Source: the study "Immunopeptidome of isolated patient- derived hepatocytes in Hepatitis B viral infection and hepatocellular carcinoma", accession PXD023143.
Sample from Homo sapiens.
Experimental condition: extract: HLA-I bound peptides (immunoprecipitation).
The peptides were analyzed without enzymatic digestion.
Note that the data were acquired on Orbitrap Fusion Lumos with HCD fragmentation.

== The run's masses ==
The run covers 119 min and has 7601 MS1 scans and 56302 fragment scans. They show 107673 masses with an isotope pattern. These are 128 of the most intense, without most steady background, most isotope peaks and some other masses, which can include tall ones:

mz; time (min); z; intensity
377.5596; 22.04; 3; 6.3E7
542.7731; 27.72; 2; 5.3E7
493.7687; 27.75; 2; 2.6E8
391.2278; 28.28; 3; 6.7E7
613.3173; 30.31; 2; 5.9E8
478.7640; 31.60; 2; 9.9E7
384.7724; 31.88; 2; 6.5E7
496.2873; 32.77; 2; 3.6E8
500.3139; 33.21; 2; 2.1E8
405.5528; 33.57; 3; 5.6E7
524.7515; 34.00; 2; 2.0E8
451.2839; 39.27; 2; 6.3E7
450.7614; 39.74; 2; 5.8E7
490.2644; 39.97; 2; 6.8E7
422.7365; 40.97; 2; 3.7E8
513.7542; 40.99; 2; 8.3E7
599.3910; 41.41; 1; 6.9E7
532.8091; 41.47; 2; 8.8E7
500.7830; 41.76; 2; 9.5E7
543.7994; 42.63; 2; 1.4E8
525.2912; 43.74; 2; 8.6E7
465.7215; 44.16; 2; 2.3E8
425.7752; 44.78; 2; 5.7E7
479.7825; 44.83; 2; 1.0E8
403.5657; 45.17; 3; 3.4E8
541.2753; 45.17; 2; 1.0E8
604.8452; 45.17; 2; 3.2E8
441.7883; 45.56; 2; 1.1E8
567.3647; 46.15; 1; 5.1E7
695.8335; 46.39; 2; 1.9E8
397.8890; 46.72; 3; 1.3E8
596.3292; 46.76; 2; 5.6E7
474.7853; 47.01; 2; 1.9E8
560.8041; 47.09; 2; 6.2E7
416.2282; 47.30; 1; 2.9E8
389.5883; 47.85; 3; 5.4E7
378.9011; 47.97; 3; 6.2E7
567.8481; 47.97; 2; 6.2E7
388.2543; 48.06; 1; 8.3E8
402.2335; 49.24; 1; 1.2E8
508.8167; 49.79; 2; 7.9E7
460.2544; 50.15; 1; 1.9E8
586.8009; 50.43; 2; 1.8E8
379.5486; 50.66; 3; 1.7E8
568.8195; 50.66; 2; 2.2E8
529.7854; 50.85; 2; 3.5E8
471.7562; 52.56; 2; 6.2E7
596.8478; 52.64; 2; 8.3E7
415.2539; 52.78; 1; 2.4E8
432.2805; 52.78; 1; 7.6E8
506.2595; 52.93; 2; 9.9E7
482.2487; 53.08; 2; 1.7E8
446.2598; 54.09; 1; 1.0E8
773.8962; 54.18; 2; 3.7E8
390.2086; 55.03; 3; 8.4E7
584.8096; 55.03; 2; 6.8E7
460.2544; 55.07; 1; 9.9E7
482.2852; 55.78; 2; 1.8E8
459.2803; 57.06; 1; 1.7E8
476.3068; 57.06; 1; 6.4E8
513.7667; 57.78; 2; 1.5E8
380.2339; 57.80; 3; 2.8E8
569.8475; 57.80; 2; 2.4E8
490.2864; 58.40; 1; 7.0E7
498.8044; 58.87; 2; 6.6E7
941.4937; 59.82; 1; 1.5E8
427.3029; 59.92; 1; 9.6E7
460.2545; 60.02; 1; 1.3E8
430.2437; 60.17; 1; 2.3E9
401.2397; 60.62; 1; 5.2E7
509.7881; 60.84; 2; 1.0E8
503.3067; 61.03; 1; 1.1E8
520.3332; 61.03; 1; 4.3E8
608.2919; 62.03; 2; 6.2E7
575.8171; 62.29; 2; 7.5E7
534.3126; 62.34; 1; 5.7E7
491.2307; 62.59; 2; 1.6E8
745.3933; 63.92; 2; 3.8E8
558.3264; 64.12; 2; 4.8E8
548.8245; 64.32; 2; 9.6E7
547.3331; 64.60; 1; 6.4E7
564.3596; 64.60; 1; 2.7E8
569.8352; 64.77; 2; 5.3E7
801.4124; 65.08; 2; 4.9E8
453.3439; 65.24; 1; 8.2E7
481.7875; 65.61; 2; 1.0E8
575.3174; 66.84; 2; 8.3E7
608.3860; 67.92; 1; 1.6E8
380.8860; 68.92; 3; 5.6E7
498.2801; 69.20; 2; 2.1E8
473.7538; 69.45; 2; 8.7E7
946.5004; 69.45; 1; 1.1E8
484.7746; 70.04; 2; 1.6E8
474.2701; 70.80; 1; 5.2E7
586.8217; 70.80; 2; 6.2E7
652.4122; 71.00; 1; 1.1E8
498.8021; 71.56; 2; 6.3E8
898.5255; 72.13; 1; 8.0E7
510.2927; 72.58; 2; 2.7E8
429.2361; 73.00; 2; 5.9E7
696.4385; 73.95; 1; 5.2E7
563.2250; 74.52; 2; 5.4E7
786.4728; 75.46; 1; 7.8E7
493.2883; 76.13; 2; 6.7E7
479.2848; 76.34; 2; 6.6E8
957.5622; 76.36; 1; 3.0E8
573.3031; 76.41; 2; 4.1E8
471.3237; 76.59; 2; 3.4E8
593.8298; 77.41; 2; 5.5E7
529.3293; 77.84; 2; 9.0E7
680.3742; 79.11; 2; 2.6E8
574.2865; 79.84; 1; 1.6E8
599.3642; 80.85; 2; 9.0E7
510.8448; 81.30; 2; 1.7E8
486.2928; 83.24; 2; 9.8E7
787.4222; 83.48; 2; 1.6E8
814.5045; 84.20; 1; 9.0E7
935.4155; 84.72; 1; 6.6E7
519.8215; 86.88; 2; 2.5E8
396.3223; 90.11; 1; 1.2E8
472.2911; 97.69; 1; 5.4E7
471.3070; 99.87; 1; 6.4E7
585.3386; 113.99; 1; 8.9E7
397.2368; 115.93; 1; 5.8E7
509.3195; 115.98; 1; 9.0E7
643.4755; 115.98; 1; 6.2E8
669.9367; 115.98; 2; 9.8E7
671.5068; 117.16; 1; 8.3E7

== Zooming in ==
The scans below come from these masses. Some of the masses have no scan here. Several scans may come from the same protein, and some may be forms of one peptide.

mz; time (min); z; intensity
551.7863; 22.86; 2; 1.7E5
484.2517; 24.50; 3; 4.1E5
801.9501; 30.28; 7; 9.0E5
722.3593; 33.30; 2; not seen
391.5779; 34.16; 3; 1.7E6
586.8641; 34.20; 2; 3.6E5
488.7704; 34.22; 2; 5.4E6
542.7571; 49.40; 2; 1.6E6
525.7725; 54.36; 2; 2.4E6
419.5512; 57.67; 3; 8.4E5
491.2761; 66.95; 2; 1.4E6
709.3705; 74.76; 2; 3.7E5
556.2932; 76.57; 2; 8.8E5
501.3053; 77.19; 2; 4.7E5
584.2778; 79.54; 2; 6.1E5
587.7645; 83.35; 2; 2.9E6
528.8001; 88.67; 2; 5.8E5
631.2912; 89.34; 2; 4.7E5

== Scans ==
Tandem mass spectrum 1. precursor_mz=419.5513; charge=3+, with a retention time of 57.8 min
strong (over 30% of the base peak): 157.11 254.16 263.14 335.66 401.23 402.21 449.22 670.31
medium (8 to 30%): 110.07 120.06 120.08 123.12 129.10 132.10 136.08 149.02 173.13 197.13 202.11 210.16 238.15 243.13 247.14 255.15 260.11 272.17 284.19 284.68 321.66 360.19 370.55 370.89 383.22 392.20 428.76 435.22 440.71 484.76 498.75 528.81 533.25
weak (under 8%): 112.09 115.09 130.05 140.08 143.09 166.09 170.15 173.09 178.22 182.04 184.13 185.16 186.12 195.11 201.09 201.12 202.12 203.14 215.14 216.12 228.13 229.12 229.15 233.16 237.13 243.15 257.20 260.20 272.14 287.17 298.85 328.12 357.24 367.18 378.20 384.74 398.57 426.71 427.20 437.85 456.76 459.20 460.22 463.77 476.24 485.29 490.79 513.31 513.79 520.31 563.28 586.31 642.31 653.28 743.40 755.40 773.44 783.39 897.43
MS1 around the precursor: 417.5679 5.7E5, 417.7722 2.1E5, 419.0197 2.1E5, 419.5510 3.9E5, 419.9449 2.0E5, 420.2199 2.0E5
Interpretation: RDFNHINVEL (0.99)
Protein: Large ribosomal subunit protein uL6 (RPL9, P32969)
Interpreted peaks:
* 110.07 = immonium H
* 112.09 = immonium R-NH3
* 120.08 = immonium F
* 132.10 = y1
* 243.13 = y2-H2O
* 272.14 = b2
* 335.66 = b5²⁺
* 392.20 = b6²⁺
* 440.71 = b7-NH3²⁺
* 449.22 = b7²⁺
* 498.75 = b8²⁺
* 533.25 = b4
* 563.28 = b9²⁺
* 642.31 = a5
* 653.28 = b5-NH3
* 670.31 = b5
* 755.40 = a6
* 783.39 = b6
* 897.43 = b7

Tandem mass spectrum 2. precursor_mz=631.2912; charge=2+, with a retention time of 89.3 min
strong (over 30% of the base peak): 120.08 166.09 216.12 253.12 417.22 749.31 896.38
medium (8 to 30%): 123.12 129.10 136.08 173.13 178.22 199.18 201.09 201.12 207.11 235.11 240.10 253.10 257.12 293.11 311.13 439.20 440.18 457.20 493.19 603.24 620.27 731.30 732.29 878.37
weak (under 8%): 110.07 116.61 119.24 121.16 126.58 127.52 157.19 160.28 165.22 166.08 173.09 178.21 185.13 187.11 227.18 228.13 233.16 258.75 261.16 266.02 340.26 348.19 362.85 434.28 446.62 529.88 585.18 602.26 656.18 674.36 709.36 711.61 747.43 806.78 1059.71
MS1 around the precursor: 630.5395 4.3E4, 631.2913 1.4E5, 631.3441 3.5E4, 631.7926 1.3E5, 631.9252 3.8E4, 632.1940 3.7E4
Interpretation: QQAEYEFLSF (0.99)
Protein: Oligoribonuclease, mitochondrial (REXO2, Q9Y3B8)
Interpreted peaks:
* 120.08 = immonium F
* 136.08 = immonium Y
* 166.09 = y1
* 173.09 = int(AE-CO)
* 173.13 = int(LS-CO)
* 201.09 = int(AE)
* 201.12 = int(LS)
* 233.16 = int(FL-CO)
* 235.11 = y2-H2O
* 240.10 = b2-NH3
* 253.12 = y2
* 257.12 = b2
* 261.16 = int(FL)
* 293.11 = int(EY)
* 311.13 = b3-NH3
* 348.19 = y3-H2O
* 439.20 = b4-H2O
* 440.18 = b4-NH3
* 457.20 = b4
* 493.19 = int(AEYE)
* 602.26 = b5-H2O
* 603.24 = b5-NH3
* 620.27 = b5
* 731.30 = b6-H2O
* 732.29 = b6-NH3
* 749.31 = b6
* 878.37 = b7-H2O
* 896.38 = b7

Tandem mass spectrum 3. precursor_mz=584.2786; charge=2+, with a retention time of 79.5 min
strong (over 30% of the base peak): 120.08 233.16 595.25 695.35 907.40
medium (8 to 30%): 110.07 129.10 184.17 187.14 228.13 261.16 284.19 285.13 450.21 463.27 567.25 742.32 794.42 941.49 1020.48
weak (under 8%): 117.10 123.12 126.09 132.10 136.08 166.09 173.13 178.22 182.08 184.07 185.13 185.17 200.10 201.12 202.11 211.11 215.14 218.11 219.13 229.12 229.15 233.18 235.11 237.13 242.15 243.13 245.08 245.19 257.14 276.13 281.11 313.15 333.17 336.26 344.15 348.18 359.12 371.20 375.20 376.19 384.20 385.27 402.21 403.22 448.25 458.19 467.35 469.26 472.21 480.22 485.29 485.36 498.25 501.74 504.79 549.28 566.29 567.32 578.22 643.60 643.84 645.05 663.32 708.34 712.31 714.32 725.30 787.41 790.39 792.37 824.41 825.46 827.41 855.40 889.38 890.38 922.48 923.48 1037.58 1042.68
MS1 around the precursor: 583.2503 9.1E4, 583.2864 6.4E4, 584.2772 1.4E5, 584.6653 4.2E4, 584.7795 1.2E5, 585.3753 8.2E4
Interpretation: FLDENVHFF (0.99)
Protein: Dipeptidyl peptidase 9 (DPP9, Q86TI2)
Interpreted peaks:
* 110.07 = immonium H
* 120.08 = immonium F
* 166.09 = y1
* 201.12 = int(LD-CO)
* 229.12 = int(LD)
* 233.16 = a2
* 237.13 = int(VH)
* 245.08 = int(DE)
* 257.14 = int(HF-CO)
* 261.16 = b2
* 285.13 = int(HF)
* 313.15 = y2
* 359.12 = int(DEN)
* 376.19 = b3
* 384.20 = int(VHF)
* 450.21 = y3
* 458.19 = int(DENV)
* 472.21 = int(LDEN)
* 480.22 = int(ENVH)
* 498.25 = int(NVHF)
* 501.74 = b8²⁺
* 549.28 = y4
* 663.32 = y5
* 792.37 = y6
* 855.40 = b7
* 889.38 = y7-H2O
* 907.40 = y7
* 1020.48 = y8

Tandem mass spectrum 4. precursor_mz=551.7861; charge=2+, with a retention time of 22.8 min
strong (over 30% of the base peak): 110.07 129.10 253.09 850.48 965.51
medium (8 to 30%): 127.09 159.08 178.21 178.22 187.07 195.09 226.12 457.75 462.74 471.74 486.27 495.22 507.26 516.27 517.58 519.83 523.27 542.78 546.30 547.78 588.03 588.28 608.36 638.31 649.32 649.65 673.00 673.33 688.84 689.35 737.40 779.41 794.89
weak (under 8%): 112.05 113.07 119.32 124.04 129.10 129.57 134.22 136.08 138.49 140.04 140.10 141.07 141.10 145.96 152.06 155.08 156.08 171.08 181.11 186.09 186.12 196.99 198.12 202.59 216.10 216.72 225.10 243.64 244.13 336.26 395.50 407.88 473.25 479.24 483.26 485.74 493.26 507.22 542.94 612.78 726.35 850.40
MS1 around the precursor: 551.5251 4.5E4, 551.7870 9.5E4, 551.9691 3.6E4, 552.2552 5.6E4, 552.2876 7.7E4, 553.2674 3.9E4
Interpretation: HDLERKYAA (0.99)
Protein: Nucleosome assembly protein 1-like 4 (NAP1L4, Q99733)
Interpreted peaks:
* 110.07 = immonium H
* 136.08 = immonium Y
* 225.10 = a2
* 253.09 = b2
* 462.74 = b7-H2O²⁺
* 471.74 = b7²⁺
* 483.26 = y8²⁺
* 495.22 = b4
* 507.26 = b8²⁺
* 542.78 = precursor-H2O²⁺
* 608.36 = y5
* 737.40 = y6
* 779.41 = b6
* 850.48 = y7
* 965.51 = y8

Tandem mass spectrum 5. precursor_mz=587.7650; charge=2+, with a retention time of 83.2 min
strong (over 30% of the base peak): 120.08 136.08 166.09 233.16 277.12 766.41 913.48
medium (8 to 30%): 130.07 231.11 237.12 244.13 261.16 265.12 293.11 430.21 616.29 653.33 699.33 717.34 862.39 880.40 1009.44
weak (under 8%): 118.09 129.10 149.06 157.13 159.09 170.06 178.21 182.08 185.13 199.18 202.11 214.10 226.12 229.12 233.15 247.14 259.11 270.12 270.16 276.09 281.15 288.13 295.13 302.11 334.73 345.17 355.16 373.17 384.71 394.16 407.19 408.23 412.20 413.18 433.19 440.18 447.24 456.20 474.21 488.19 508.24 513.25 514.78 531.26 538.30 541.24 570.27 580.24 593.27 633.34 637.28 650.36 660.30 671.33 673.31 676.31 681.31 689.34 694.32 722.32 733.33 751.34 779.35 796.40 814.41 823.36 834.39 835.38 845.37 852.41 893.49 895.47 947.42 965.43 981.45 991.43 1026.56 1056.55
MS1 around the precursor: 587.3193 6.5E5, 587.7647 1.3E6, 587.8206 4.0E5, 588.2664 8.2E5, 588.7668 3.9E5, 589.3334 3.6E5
Interpretation: KDWWTYEF (0.99)
Protein: Protein OS-9 (OS9, Q13438)
Interpreted peaks:
* 120.08 = immonium F
* 136.08 = immonium Y
* 159.09 = immonium W
* 166.09 = y1
* 226.12 = b2-H2O
* 237.12 = int(TY-CO)
* 244.13 = b2
* 265.12 = int(TY)
* 270.12 = int(WT-H2O)
* 277.12 = y2-H2O
* 288.13 = int(WT)
* 293.11 = int(YE)
* 295.13 = y2
* 302.11 = int(DW)
* 373.17 = int(WW)
* 394.16 = int(TYE)
* 412.20 = b3-H2O
* 413.18 = b3-NH3
* 430.21 = b3
* 440.18 = y3-H2O
* 456.20 = int(WWT-H2O)
* 474.21 = int(WWT)
* 488.19 = int(DWW)
* 580.24 = int(WTYE)
* 616.29 = b4
* 689.34 = a5
* 699.33 = b5-H2O
* 717.34 = b5
* 852.41 = a6
* 862.39 = b6-H2O
* 880.40 = b6
* 981.45 = a7
* 991.43 = b7-H2O
* 1009.44 = b7

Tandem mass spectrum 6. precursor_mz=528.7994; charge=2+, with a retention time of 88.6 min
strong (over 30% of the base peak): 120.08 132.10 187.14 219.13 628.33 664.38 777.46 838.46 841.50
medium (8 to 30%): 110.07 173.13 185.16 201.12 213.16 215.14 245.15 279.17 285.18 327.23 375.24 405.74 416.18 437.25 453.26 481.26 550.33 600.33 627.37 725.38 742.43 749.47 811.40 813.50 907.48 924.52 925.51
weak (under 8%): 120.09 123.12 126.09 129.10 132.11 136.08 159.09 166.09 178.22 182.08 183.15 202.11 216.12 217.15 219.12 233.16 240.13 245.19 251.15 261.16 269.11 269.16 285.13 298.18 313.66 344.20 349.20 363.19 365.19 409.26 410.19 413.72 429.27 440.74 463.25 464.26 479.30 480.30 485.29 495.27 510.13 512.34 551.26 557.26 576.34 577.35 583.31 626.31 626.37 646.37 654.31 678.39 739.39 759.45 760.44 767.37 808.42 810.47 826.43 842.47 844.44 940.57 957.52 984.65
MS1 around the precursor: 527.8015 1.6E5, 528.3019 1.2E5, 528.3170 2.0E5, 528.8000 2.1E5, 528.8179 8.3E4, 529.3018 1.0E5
Interpretation: VLMHFPLSL (0.99)
Protein: Apolipoprotein F (APOF, Q13790)
Interpreted peaks:
* 110.07 = immonium H
* 120.08 = immonium F
* 132.10 = y1
* 185.16 = a2
* 201.12 = y2-H2O
* 213.16 = b2
* 219.13 = y2
* 269.11 = int(MH)
* 285.13 = int(HF)
* 298.18 = int(PLS)
* 344.20 = b3
* 363.19 = b6²⁺
* 413.72 = y7-H2O²⁺
* 416.18 = int(MHF)
* 429.27 = y4
* 453.26 = a4
* 463.25 = b8²⁺
* 481.26 = b4
* 495.27 = int(HFPL)
* 576.34 = y5
* 600.33 = a5
* 628.33 = b5
* 725.38 = b6
* 810.47 = a7
* 826.43 = y7-H2O
* 838.46 = b7
* 844.44 = y7
* 907.48 = b8-H2O
* 925.51 = b8
* 957.52 = y8

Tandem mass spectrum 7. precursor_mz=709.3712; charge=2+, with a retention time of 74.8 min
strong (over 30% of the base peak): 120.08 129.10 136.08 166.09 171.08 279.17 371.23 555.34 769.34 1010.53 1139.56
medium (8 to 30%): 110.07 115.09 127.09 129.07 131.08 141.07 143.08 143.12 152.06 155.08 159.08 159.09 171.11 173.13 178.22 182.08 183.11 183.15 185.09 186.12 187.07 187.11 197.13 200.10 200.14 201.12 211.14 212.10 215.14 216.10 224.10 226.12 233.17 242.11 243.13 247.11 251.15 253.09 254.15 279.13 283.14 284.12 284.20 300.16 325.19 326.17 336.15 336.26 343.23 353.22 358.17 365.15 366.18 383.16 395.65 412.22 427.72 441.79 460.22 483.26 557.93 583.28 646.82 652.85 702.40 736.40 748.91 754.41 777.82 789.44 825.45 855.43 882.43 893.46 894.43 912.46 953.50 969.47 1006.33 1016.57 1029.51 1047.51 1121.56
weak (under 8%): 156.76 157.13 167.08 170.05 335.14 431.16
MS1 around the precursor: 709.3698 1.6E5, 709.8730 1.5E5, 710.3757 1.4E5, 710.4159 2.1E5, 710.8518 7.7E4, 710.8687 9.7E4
Interpretation: VALSPQGTAQGELF (0.99)
Protein: Neutral alpha-glucosidase AB (GANAB, Q14697)
Interpreted peaks:
* 120.08 = immonium F
* 143.12 = a2
* 166.09 = y1
* 171.11 = b2
* 279.17 = y2
* 283.14 = int(PQG)
* 284.20 = b3
* 300.16 = int(GEL)
* 343.23 = a4
* 353.22 = b4-H2O
* 358.17 = int(QGTA)
* 371.23 = b4
* 583.28 = int(PQGTAQ)
* 736.40 = b8-H2O
* 754.41 = b8
* 825.45 = b9
* 953.50 = b10
* 1010.53 = b11
* 1029.51 = y10-H2O
* 1047.51 = y10
* 1121.56 = b12-H2O
* 1139.56 = b12

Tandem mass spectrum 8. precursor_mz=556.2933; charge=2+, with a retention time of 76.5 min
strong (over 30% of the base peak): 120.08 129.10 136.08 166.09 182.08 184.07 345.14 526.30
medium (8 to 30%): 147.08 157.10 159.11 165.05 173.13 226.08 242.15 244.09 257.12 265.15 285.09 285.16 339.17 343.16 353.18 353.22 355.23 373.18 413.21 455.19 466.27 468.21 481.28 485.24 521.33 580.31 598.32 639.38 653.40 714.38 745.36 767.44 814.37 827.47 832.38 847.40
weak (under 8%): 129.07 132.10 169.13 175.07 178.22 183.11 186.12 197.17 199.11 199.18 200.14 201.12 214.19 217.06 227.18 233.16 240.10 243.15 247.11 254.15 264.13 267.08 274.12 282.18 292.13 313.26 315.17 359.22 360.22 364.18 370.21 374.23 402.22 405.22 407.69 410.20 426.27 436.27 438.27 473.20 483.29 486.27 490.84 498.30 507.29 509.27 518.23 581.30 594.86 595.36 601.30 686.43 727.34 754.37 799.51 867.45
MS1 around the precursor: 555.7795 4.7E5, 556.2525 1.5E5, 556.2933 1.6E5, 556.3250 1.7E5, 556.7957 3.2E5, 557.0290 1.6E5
Interpretation: GVQQLIQYY (0.99)
Protein: Apolipoprotein F (APOF, Q13790)
Interpreted peaks:
* 129.10 = a2
* 136.08 = immonium Y
* 157.10 = b2
* 182.08 = y1
* 285.16 = b3
* 345.14 = y2
* 355.23 = int(QLI)
* 370.21 = int(QQL)
* 405.22 = int(IQY)
* 413.21 = b4
* 455.19 = y3-H2O
* 473.20 = y3
* 483.29 = int(QQLI)
* 498.30 = a5
* 509.27 = b5-NH3
* 526.30 = b5
* 639.38 = b6
* 767.44 = b7
Probably mixed in: QVQEIM[+15.9949]SIF [z=2] - y1 166.09, b4 485.24, b5 598.32, b6 745.36, b7 832.38

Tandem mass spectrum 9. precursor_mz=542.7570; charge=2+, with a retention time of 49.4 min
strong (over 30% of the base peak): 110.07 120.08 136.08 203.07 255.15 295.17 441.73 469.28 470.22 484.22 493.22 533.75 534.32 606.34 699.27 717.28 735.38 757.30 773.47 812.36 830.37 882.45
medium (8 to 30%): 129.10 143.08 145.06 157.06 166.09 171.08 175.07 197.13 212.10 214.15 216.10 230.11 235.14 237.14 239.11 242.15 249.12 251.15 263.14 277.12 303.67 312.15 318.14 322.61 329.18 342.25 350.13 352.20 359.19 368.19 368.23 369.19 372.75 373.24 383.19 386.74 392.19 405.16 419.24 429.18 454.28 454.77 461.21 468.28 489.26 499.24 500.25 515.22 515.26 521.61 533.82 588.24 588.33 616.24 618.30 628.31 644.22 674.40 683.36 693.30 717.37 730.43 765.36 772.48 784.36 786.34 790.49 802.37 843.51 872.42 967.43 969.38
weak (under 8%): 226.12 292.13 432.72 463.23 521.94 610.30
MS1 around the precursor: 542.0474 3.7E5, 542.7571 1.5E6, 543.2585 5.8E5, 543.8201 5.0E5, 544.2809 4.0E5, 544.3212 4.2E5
Interpretation: SDFEHTIHV (0.99)
Protein: Serine/threonine-protein kinase PAK 1 (PAK1, Q13153) (or a close relative)
Interpreted peaks:
* 110.07 = immonium H
* 120.08 = immonium F
* 175.07 = a2
* 203.07 = b2
* 235.14 = y4²⁺
* 237.14 = y2-H2O
* 239.11 = int(HT)
* 249.12 = int(FE-CO)
* 251.15 = int(IH)
* 255.15 = y2
* 277.12 = int(FE)
* 303.67 = y5²⁺
* 350.13 = b3
* 352.20 = int(HTI)
* 359.19 = y6-H2O²⁺
* 368.19 = y6²⁺
* 368.23 = y3
* 432.72 = y7-H2O²⁺
* 441.73 = y7²⁺
* 469.28 = y4
* 484.22 = b8²⁺
* 489.26 = int(HTIH)
* 499.24 = y8²⁺
* 515.22 = int(FEHT)
* 533.75 = precursor-H2O²⁺
* 588.24 = a5
* 588.33 = y5-H2O
* 606.34 = y5
* 616.24 = b5
* 699.27 = b6-H2O
* 717.28 = b6
* 717.37 = y6-H2O
* 735.38 = y6
* 802.37 = a7
* 812.36 = b7-H2O
* 830.37 = b7
* 882.45 = y7
* 967.43 = b8

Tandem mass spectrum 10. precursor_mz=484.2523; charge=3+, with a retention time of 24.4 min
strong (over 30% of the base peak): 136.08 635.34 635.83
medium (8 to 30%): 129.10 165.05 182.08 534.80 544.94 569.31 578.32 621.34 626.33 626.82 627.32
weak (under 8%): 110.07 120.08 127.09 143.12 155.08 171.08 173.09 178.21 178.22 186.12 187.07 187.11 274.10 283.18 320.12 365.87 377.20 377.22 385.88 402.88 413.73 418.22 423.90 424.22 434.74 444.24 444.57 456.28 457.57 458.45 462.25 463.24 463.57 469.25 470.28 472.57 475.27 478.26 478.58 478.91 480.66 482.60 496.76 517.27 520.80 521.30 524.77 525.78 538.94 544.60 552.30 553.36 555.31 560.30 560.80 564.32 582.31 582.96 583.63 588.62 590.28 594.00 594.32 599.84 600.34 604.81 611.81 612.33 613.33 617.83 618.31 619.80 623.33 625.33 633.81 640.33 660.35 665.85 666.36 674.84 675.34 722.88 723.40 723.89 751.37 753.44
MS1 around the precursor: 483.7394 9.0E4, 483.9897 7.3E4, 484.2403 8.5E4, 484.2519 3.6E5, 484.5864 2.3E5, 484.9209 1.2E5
Interpretation: RQRQKELESNY (0.90)
Protein: Protein OS-9 (OS9, Q13438)
Interpreted peaks:
* 136.08 = immonium Y
* 182.08 = y1
* 413.73 = b6²⁺
* 470.28 = b7²⁺
* 478.58 = precursor-NH3³⁺
* 534.80 = b8²⁺
* 552.30 = b4-NH3
* 569.31 = b9-H2O²⁺
* 578.32 = b9²⁺
* 626.33 = b10-H2O²⁺
* 626.82 = b10-NH3²⁺
* 627.32 = b10-NH3²⁺+i
* 635.34 = b10²⁺

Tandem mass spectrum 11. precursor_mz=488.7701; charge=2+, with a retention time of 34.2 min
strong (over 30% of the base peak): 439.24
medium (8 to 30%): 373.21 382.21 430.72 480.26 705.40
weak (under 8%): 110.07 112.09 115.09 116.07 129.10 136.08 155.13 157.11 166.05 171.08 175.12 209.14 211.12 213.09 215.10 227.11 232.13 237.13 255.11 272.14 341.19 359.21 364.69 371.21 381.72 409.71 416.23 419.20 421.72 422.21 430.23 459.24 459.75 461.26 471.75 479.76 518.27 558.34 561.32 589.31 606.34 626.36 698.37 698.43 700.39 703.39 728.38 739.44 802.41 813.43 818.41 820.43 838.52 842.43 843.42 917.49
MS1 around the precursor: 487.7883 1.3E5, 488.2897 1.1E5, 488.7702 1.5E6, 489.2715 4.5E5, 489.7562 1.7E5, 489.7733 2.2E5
Interpretation: RDFVARNV (0.99)
Protein: Retrotransposon-derived protein PEG10 (PEG10, Q86TG7)
Interpreted peaks:
* 112.09 = immonium R-NH3
* 215.10 = y2-NH3
* 232.13 = y2
* 255.11 = b2-NH3
* 272.14 = b2
* 364.69 = b6-NH3²⁺
* 371.21 = y3-NH3
* 373.21 = b6²⁺
* 419.20 = b3
* 421.72 = b7-NH3²⁺
* 430.23 = b7²⁺
* 479.76 = precursor-H2O²⁺
* 480.26 = precursor-NH3²⁺
* 518.27 = b4
* 558.34 = y5
* 561.32 = a5
* 589.31 = b5
* 705.40 = y6
* 728.38 = b6-NH3
* 820.43 = y7
* 842.43 = b7-NH3

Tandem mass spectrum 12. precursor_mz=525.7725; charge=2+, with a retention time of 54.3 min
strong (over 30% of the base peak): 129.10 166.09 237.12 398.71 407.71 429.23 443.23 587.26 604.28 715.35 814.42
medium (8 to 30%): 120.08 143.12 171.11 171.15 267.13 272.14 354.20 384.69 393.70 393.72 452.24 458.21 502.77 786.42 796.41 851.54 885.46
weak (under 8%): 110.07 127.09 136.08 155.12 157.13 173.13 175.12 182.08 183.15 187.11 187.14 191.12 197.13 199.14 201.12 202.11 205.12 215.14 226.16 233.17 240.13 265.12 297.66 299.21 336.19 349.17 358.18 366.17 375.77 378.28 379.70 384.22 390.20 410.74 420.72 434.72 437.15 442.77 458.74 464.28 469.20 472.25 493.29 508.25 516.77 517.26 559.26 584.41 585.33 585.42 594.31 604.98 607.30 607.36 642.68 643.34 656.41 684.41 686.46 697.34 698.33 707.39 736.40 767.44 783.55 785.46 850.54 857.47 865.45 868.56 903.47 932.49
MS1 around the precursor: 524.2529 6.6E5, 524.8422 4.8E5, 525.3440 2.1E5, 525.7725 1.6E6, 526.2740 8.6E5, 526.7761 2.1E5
Interpretation: FPGGAERVAF (0.25)
Interpreted peaks:
* 120.08 = immonium F
* 143.12 = int(VA-CO)
* 166.09 = y1
* 171.11 = int(VA)
* 237.12 = y2
* 336.19 = y3
* 349.17 = b7-H2O²⁺
* 358.18 = b7²⁺
* 398.71 = b8-H2O²⁺
* 407.71 = b8²⁺
* 434.72 = b9-NH3²⁺
* 443.23 = b9²⁺
* 452.24 = y9²⁺
* 516.77 = precursor-H2O²⁺
* 517.26 = precursor-NH3²⁺
* 697.34 = b7-H2O
* 698.33 = b7-NH3
* 715.35 = b7
* 786.42 = a8
* 796.41 = b8-H2O
* 814.42 = b8
* 857.47 = a9
* 885.46 = b9
* 903.47 = y9

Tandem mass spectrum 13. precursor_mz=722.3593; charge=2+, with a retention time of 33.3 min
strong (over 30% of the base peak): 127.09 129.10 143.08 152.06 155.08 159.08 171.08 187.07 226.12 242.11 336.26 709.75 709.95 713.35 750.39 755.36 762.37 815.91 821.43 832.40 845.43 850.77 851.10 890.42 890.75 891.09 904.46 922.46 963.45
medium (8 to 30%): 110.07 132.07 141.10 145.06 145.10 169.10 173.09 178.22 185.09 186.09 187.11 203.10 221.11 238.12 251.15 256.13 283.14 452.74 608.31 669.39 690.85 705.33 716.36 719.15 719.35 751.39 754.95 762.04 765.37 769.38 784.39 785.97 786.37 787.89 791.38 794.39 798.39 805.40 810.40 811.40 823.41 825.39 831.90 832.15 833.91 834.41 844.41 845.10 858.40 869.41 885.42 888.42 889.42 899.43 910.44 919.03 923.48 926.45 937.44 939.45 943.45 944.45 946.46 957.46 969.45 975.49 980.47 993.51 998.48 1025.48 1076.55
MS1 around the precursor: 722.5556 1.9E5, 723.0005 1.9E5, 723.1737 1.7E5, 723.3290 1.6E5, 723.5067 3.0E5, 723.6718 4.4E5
Interpretation: LHTAANAAATATETT (0.90)
Protein: Large ribosomal subunit protein mL65 (MRPS30, Q9NP92)
Interpreted peaks:
* 110.07 = immonium H
* 203.10 = y2-H2O
* 221.11 = y2
* 251.15 = b2
* 452.74 = b10-H2O²⁺
* 608.31 = b6
* 713.35 = precursor-H2O²⁺
* 750.39 = b8
* 765.37 = y8
* 821.43 = b9
* 904.46 = b10-H2O
* 922.46 = b10
* 975.49 = b11-H2O
* 993.51 = b11
* 1076.55 = b12-H2O

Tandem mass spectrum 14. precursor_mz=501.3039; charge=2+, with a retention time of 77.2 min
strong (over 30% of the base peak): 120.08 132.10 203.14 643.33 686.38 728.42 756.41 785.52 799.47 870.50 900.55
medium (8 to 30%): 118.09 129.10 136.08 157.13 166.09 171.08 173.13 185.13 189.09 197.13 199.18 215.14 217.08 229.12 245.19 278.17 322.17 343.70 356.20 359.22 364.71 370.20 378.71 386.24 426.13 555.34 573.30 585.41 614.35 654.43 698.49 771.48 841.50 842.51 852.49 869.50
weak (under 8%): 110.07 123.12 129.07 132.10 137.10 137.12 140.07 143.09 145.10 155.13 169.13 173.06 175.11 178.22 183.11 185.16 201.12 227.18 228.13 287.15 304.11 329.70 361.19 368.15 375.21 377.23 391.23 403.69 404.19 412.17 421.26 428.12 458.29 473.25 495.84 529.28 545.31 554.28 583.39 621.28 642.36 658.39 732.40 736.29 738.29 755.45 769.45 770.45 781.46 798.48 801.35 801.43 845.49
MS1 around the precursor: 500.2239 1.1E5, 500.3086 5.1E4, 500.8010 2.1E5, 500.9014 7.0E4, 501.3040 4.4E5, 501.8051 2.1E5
Interpretation: TDSIRLLAL (0.99)
Protein: Cullin-associated NEDD8-dissociated protein 1 (CAND1, Q86VP6)
Interpreted peaks:
* 132.10 = y1
* 185.13 = y2-H2O
* 189.09 = a2
* 203.14 = y2
* 217.08 = b2
* 287.15 = b5²⁺
* 304.11 = b3
* 343.70 = b6²⁺
* 391.23 = b7-H2O²⁺
* 545.31 = a5
* 573.30 = b5
* 585.41 = y5
* 658.39 = a6
* 686.38 = b6
* 698.49 = y6
* 771.48 = a7
* 781.46 = b7-H2O
* 785.52 = y7
* 799.47 = b7
* 842.51 = a8
* 852.49 = b8-H2O
* 870.50 = b8
* 900.55 = y8

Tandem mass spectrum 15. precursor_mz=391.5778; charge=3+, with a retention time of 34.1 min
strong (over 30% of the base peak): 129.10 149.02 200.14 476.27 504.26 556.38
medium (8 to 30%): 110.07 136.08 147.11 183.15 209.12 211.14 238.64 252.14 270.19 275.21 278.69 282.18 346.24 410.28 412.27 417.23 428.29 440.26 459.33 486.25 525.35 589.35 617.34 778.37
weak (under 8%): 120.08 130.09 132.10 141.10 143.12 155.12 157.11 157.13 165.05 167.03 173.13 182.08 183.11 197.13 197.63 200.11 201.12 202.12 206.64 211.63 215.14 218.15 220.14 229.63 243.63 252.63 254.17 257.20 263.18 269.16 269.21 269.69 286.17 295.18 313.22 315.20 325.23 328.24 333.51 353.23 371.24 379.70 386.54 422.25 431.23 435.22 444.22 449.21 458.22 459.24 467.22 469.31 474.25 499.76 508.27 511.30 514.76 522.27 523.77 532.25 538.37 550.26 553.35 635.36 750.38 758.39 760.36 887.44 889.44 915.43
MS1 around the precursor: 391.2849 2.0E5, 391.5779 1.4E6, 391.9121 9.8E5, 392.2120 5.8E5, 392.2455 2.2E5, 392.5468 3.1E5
Interpretation: RLM[+15.9949]SLPIAKK (0.99)
Protein: Bombesin receptor-activated protein C6orf89 (C6orf89, Q6UWU4)
Interpreted peaks:
* 129.10 = y1-H2O
* 130.09 = y1-NH3
* 147.11 = y1
* 173.13 = int(SL-CO)
* 183.11 = int(SL-H2O)
* 183.15 = int(LP-CO)
* 200.11 = b3-H2O²⁺
* 200.14 = int(AK)
* 201.12 = int(SL)
* 209.12 = b3²⁺
* 211.14 = int(LP)
* 243.63 = b4-H2O²⁺
* 252.63 = b4²⁺
* 257.20 = y2-H2O
* 270.19 = b2
* 275.21 = y2
* 278.69 = y5²⁺
* 282.18 = int(PIA)
* 313.22 = int(IAK)
* 328.24 = y3-H2O
* 346.24 = y3
* 353.23 = b3-CH4SO
* 410.28 = int(PIAK)
* 417.23 = b3
* 440.26 = b4-CH4SO
* 459.33 = y4
* 476.27 = a4
* 486.25 = b4-H2O
* 504.26 = b4
* 553.35 = b5-CH4SO
* 556.38 = y5
* 589.35 = a5
* 617.34 = b5

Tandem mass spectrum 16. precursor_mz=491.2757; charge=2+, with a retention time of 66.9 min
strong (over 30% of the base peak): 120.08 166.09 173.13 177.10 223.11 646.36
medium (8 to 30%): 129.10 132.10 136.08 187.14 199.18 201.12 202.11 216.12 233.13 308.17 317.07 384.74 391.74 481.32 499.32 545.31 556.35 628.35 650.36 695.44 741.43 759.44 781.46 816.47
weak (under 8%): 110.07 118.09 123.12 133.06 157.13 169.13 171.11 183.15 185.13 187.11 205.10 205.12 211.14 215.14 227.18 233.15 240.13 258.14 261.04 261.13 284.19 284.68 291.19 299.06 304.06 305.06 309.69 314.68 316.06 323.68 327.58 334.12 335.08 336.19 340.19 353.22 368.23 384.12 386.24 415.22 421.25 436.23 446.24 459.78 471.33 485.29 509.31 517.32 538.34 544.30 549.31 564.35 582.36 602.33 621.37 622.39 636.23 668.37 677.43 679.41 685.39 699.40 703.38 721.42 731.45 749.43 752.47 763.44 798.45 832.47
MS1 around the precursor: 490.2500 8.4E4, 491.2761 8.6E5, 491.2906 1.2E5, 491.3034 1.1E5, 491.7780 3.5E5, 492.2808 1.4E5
Interpretation: M[+15.9949]IKGVTLGF (0.99)
Protein: Large ribosomal subunit protein uL6 (RPL9, P32969)
Interpreted peaks:
* 120.08 = immonium F
* 166.09 = y1
* 171.11 = int(LG)
* 187.14 = int(TL-CO)
* 205.10 = y2-H2O
* 215.14 = int(TL)
* 223.11 = y2
* 233.13 = a2
* 240.13 = int(GVT-H2O)
* 258.14 = int(GVT)
* 261.13 = b2
* 314.68 = b6-H2O²⁺
* 323.68 = b6²⁺
* 336.19 = y3
* 386.24 = int(KGVT)
* 446.24 = b4
* 481.32 = b5-CH4SO
* 517.32 = a5
* 545.31 = b5
* 582.36 = b6-CH4SO
* 628.35 = b6-H2O
* 646.36 = b6
* 695.44 = b7-CH4SO
* 721.42 = y7
* 731.45 = a7
* 741.43 = b7-H2O
* 752.47 = b8-CH4SO
* 759.44 = b7
* 798.45 = b8-H2O
* 816.47 = b8
Probably mixed in: SLIGHLQTL [z=2] - y1 132.10, b2 201.12, y2 233.15, b6 621.37, y6 668.37, b7 749.43, y7 781.46

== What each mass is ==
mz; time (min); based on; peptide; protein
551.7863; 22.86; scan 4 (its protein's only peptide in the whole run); HDLERKYAA; NAP1L4 (rests on one peptide)
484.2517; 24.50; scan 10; RQRQKELESNY; OS9
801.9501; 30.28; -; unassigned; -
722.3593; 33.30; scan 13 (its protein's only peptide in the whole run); LHTAANAAATATETT; MRPS30 (rests on one peptide)
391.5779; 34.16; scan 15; RLM[+15.9949]SLPIAKK; C6orf89
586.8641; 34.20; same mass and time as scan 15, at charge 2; RLM[+15.9949]SLPIAKK; C6orf89
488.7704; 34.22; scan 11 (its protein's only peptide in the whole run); RDFVARNV; PEG10 (rests on one peptide)
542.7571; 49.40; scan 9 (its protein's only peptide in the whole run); SDFEHTIHV; PAK1 (or a close relative) (rests on one peptide)
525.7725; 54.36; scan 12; FPGGAERVAF (only a guess); -
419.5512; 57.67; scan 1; RDFNHINVEL; RPL9
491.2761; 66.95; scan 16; M[+15.9949]IKGVTLGF; RPL9
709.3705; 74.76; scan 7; VALSPQGTAQGELF; GANAB
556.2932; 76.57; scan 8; GVQQLIQYY; APOF
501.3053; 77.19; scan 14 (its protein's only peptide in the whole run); TDSIRLLAL; CAND1 (rests on one peptide)
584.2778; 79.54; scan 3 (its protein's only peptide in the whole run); FLDENVHFF; DPP9 (rests on one peptide)
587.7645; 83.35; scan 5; KDWWTYEF; OS9
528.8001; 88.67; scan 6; VLMHFPLSL; APOF
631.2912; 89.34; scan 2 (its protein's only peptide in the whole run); QQAEYEFLSF; REXO2 (rests on one peptide)

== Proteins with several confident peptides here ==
- Scans 1 and 16: 2 peptides of Large ribosomal subunit protein uL6 (RPL9, P32969). These scans cover residues 36-45 and 80-88 of its 192 residues.
- Scans 5 and 10: 2 peptides of Protein OS-9 (OS9, Q13438). These scans cover residues 115-122 and 637-647 of its 667 residues.
- Scans 6 and 8: 2 peptides of Apolipoprotein F (APOF, Q13790). These scans cover residues 45-53 and 252-260 of its 326 residues.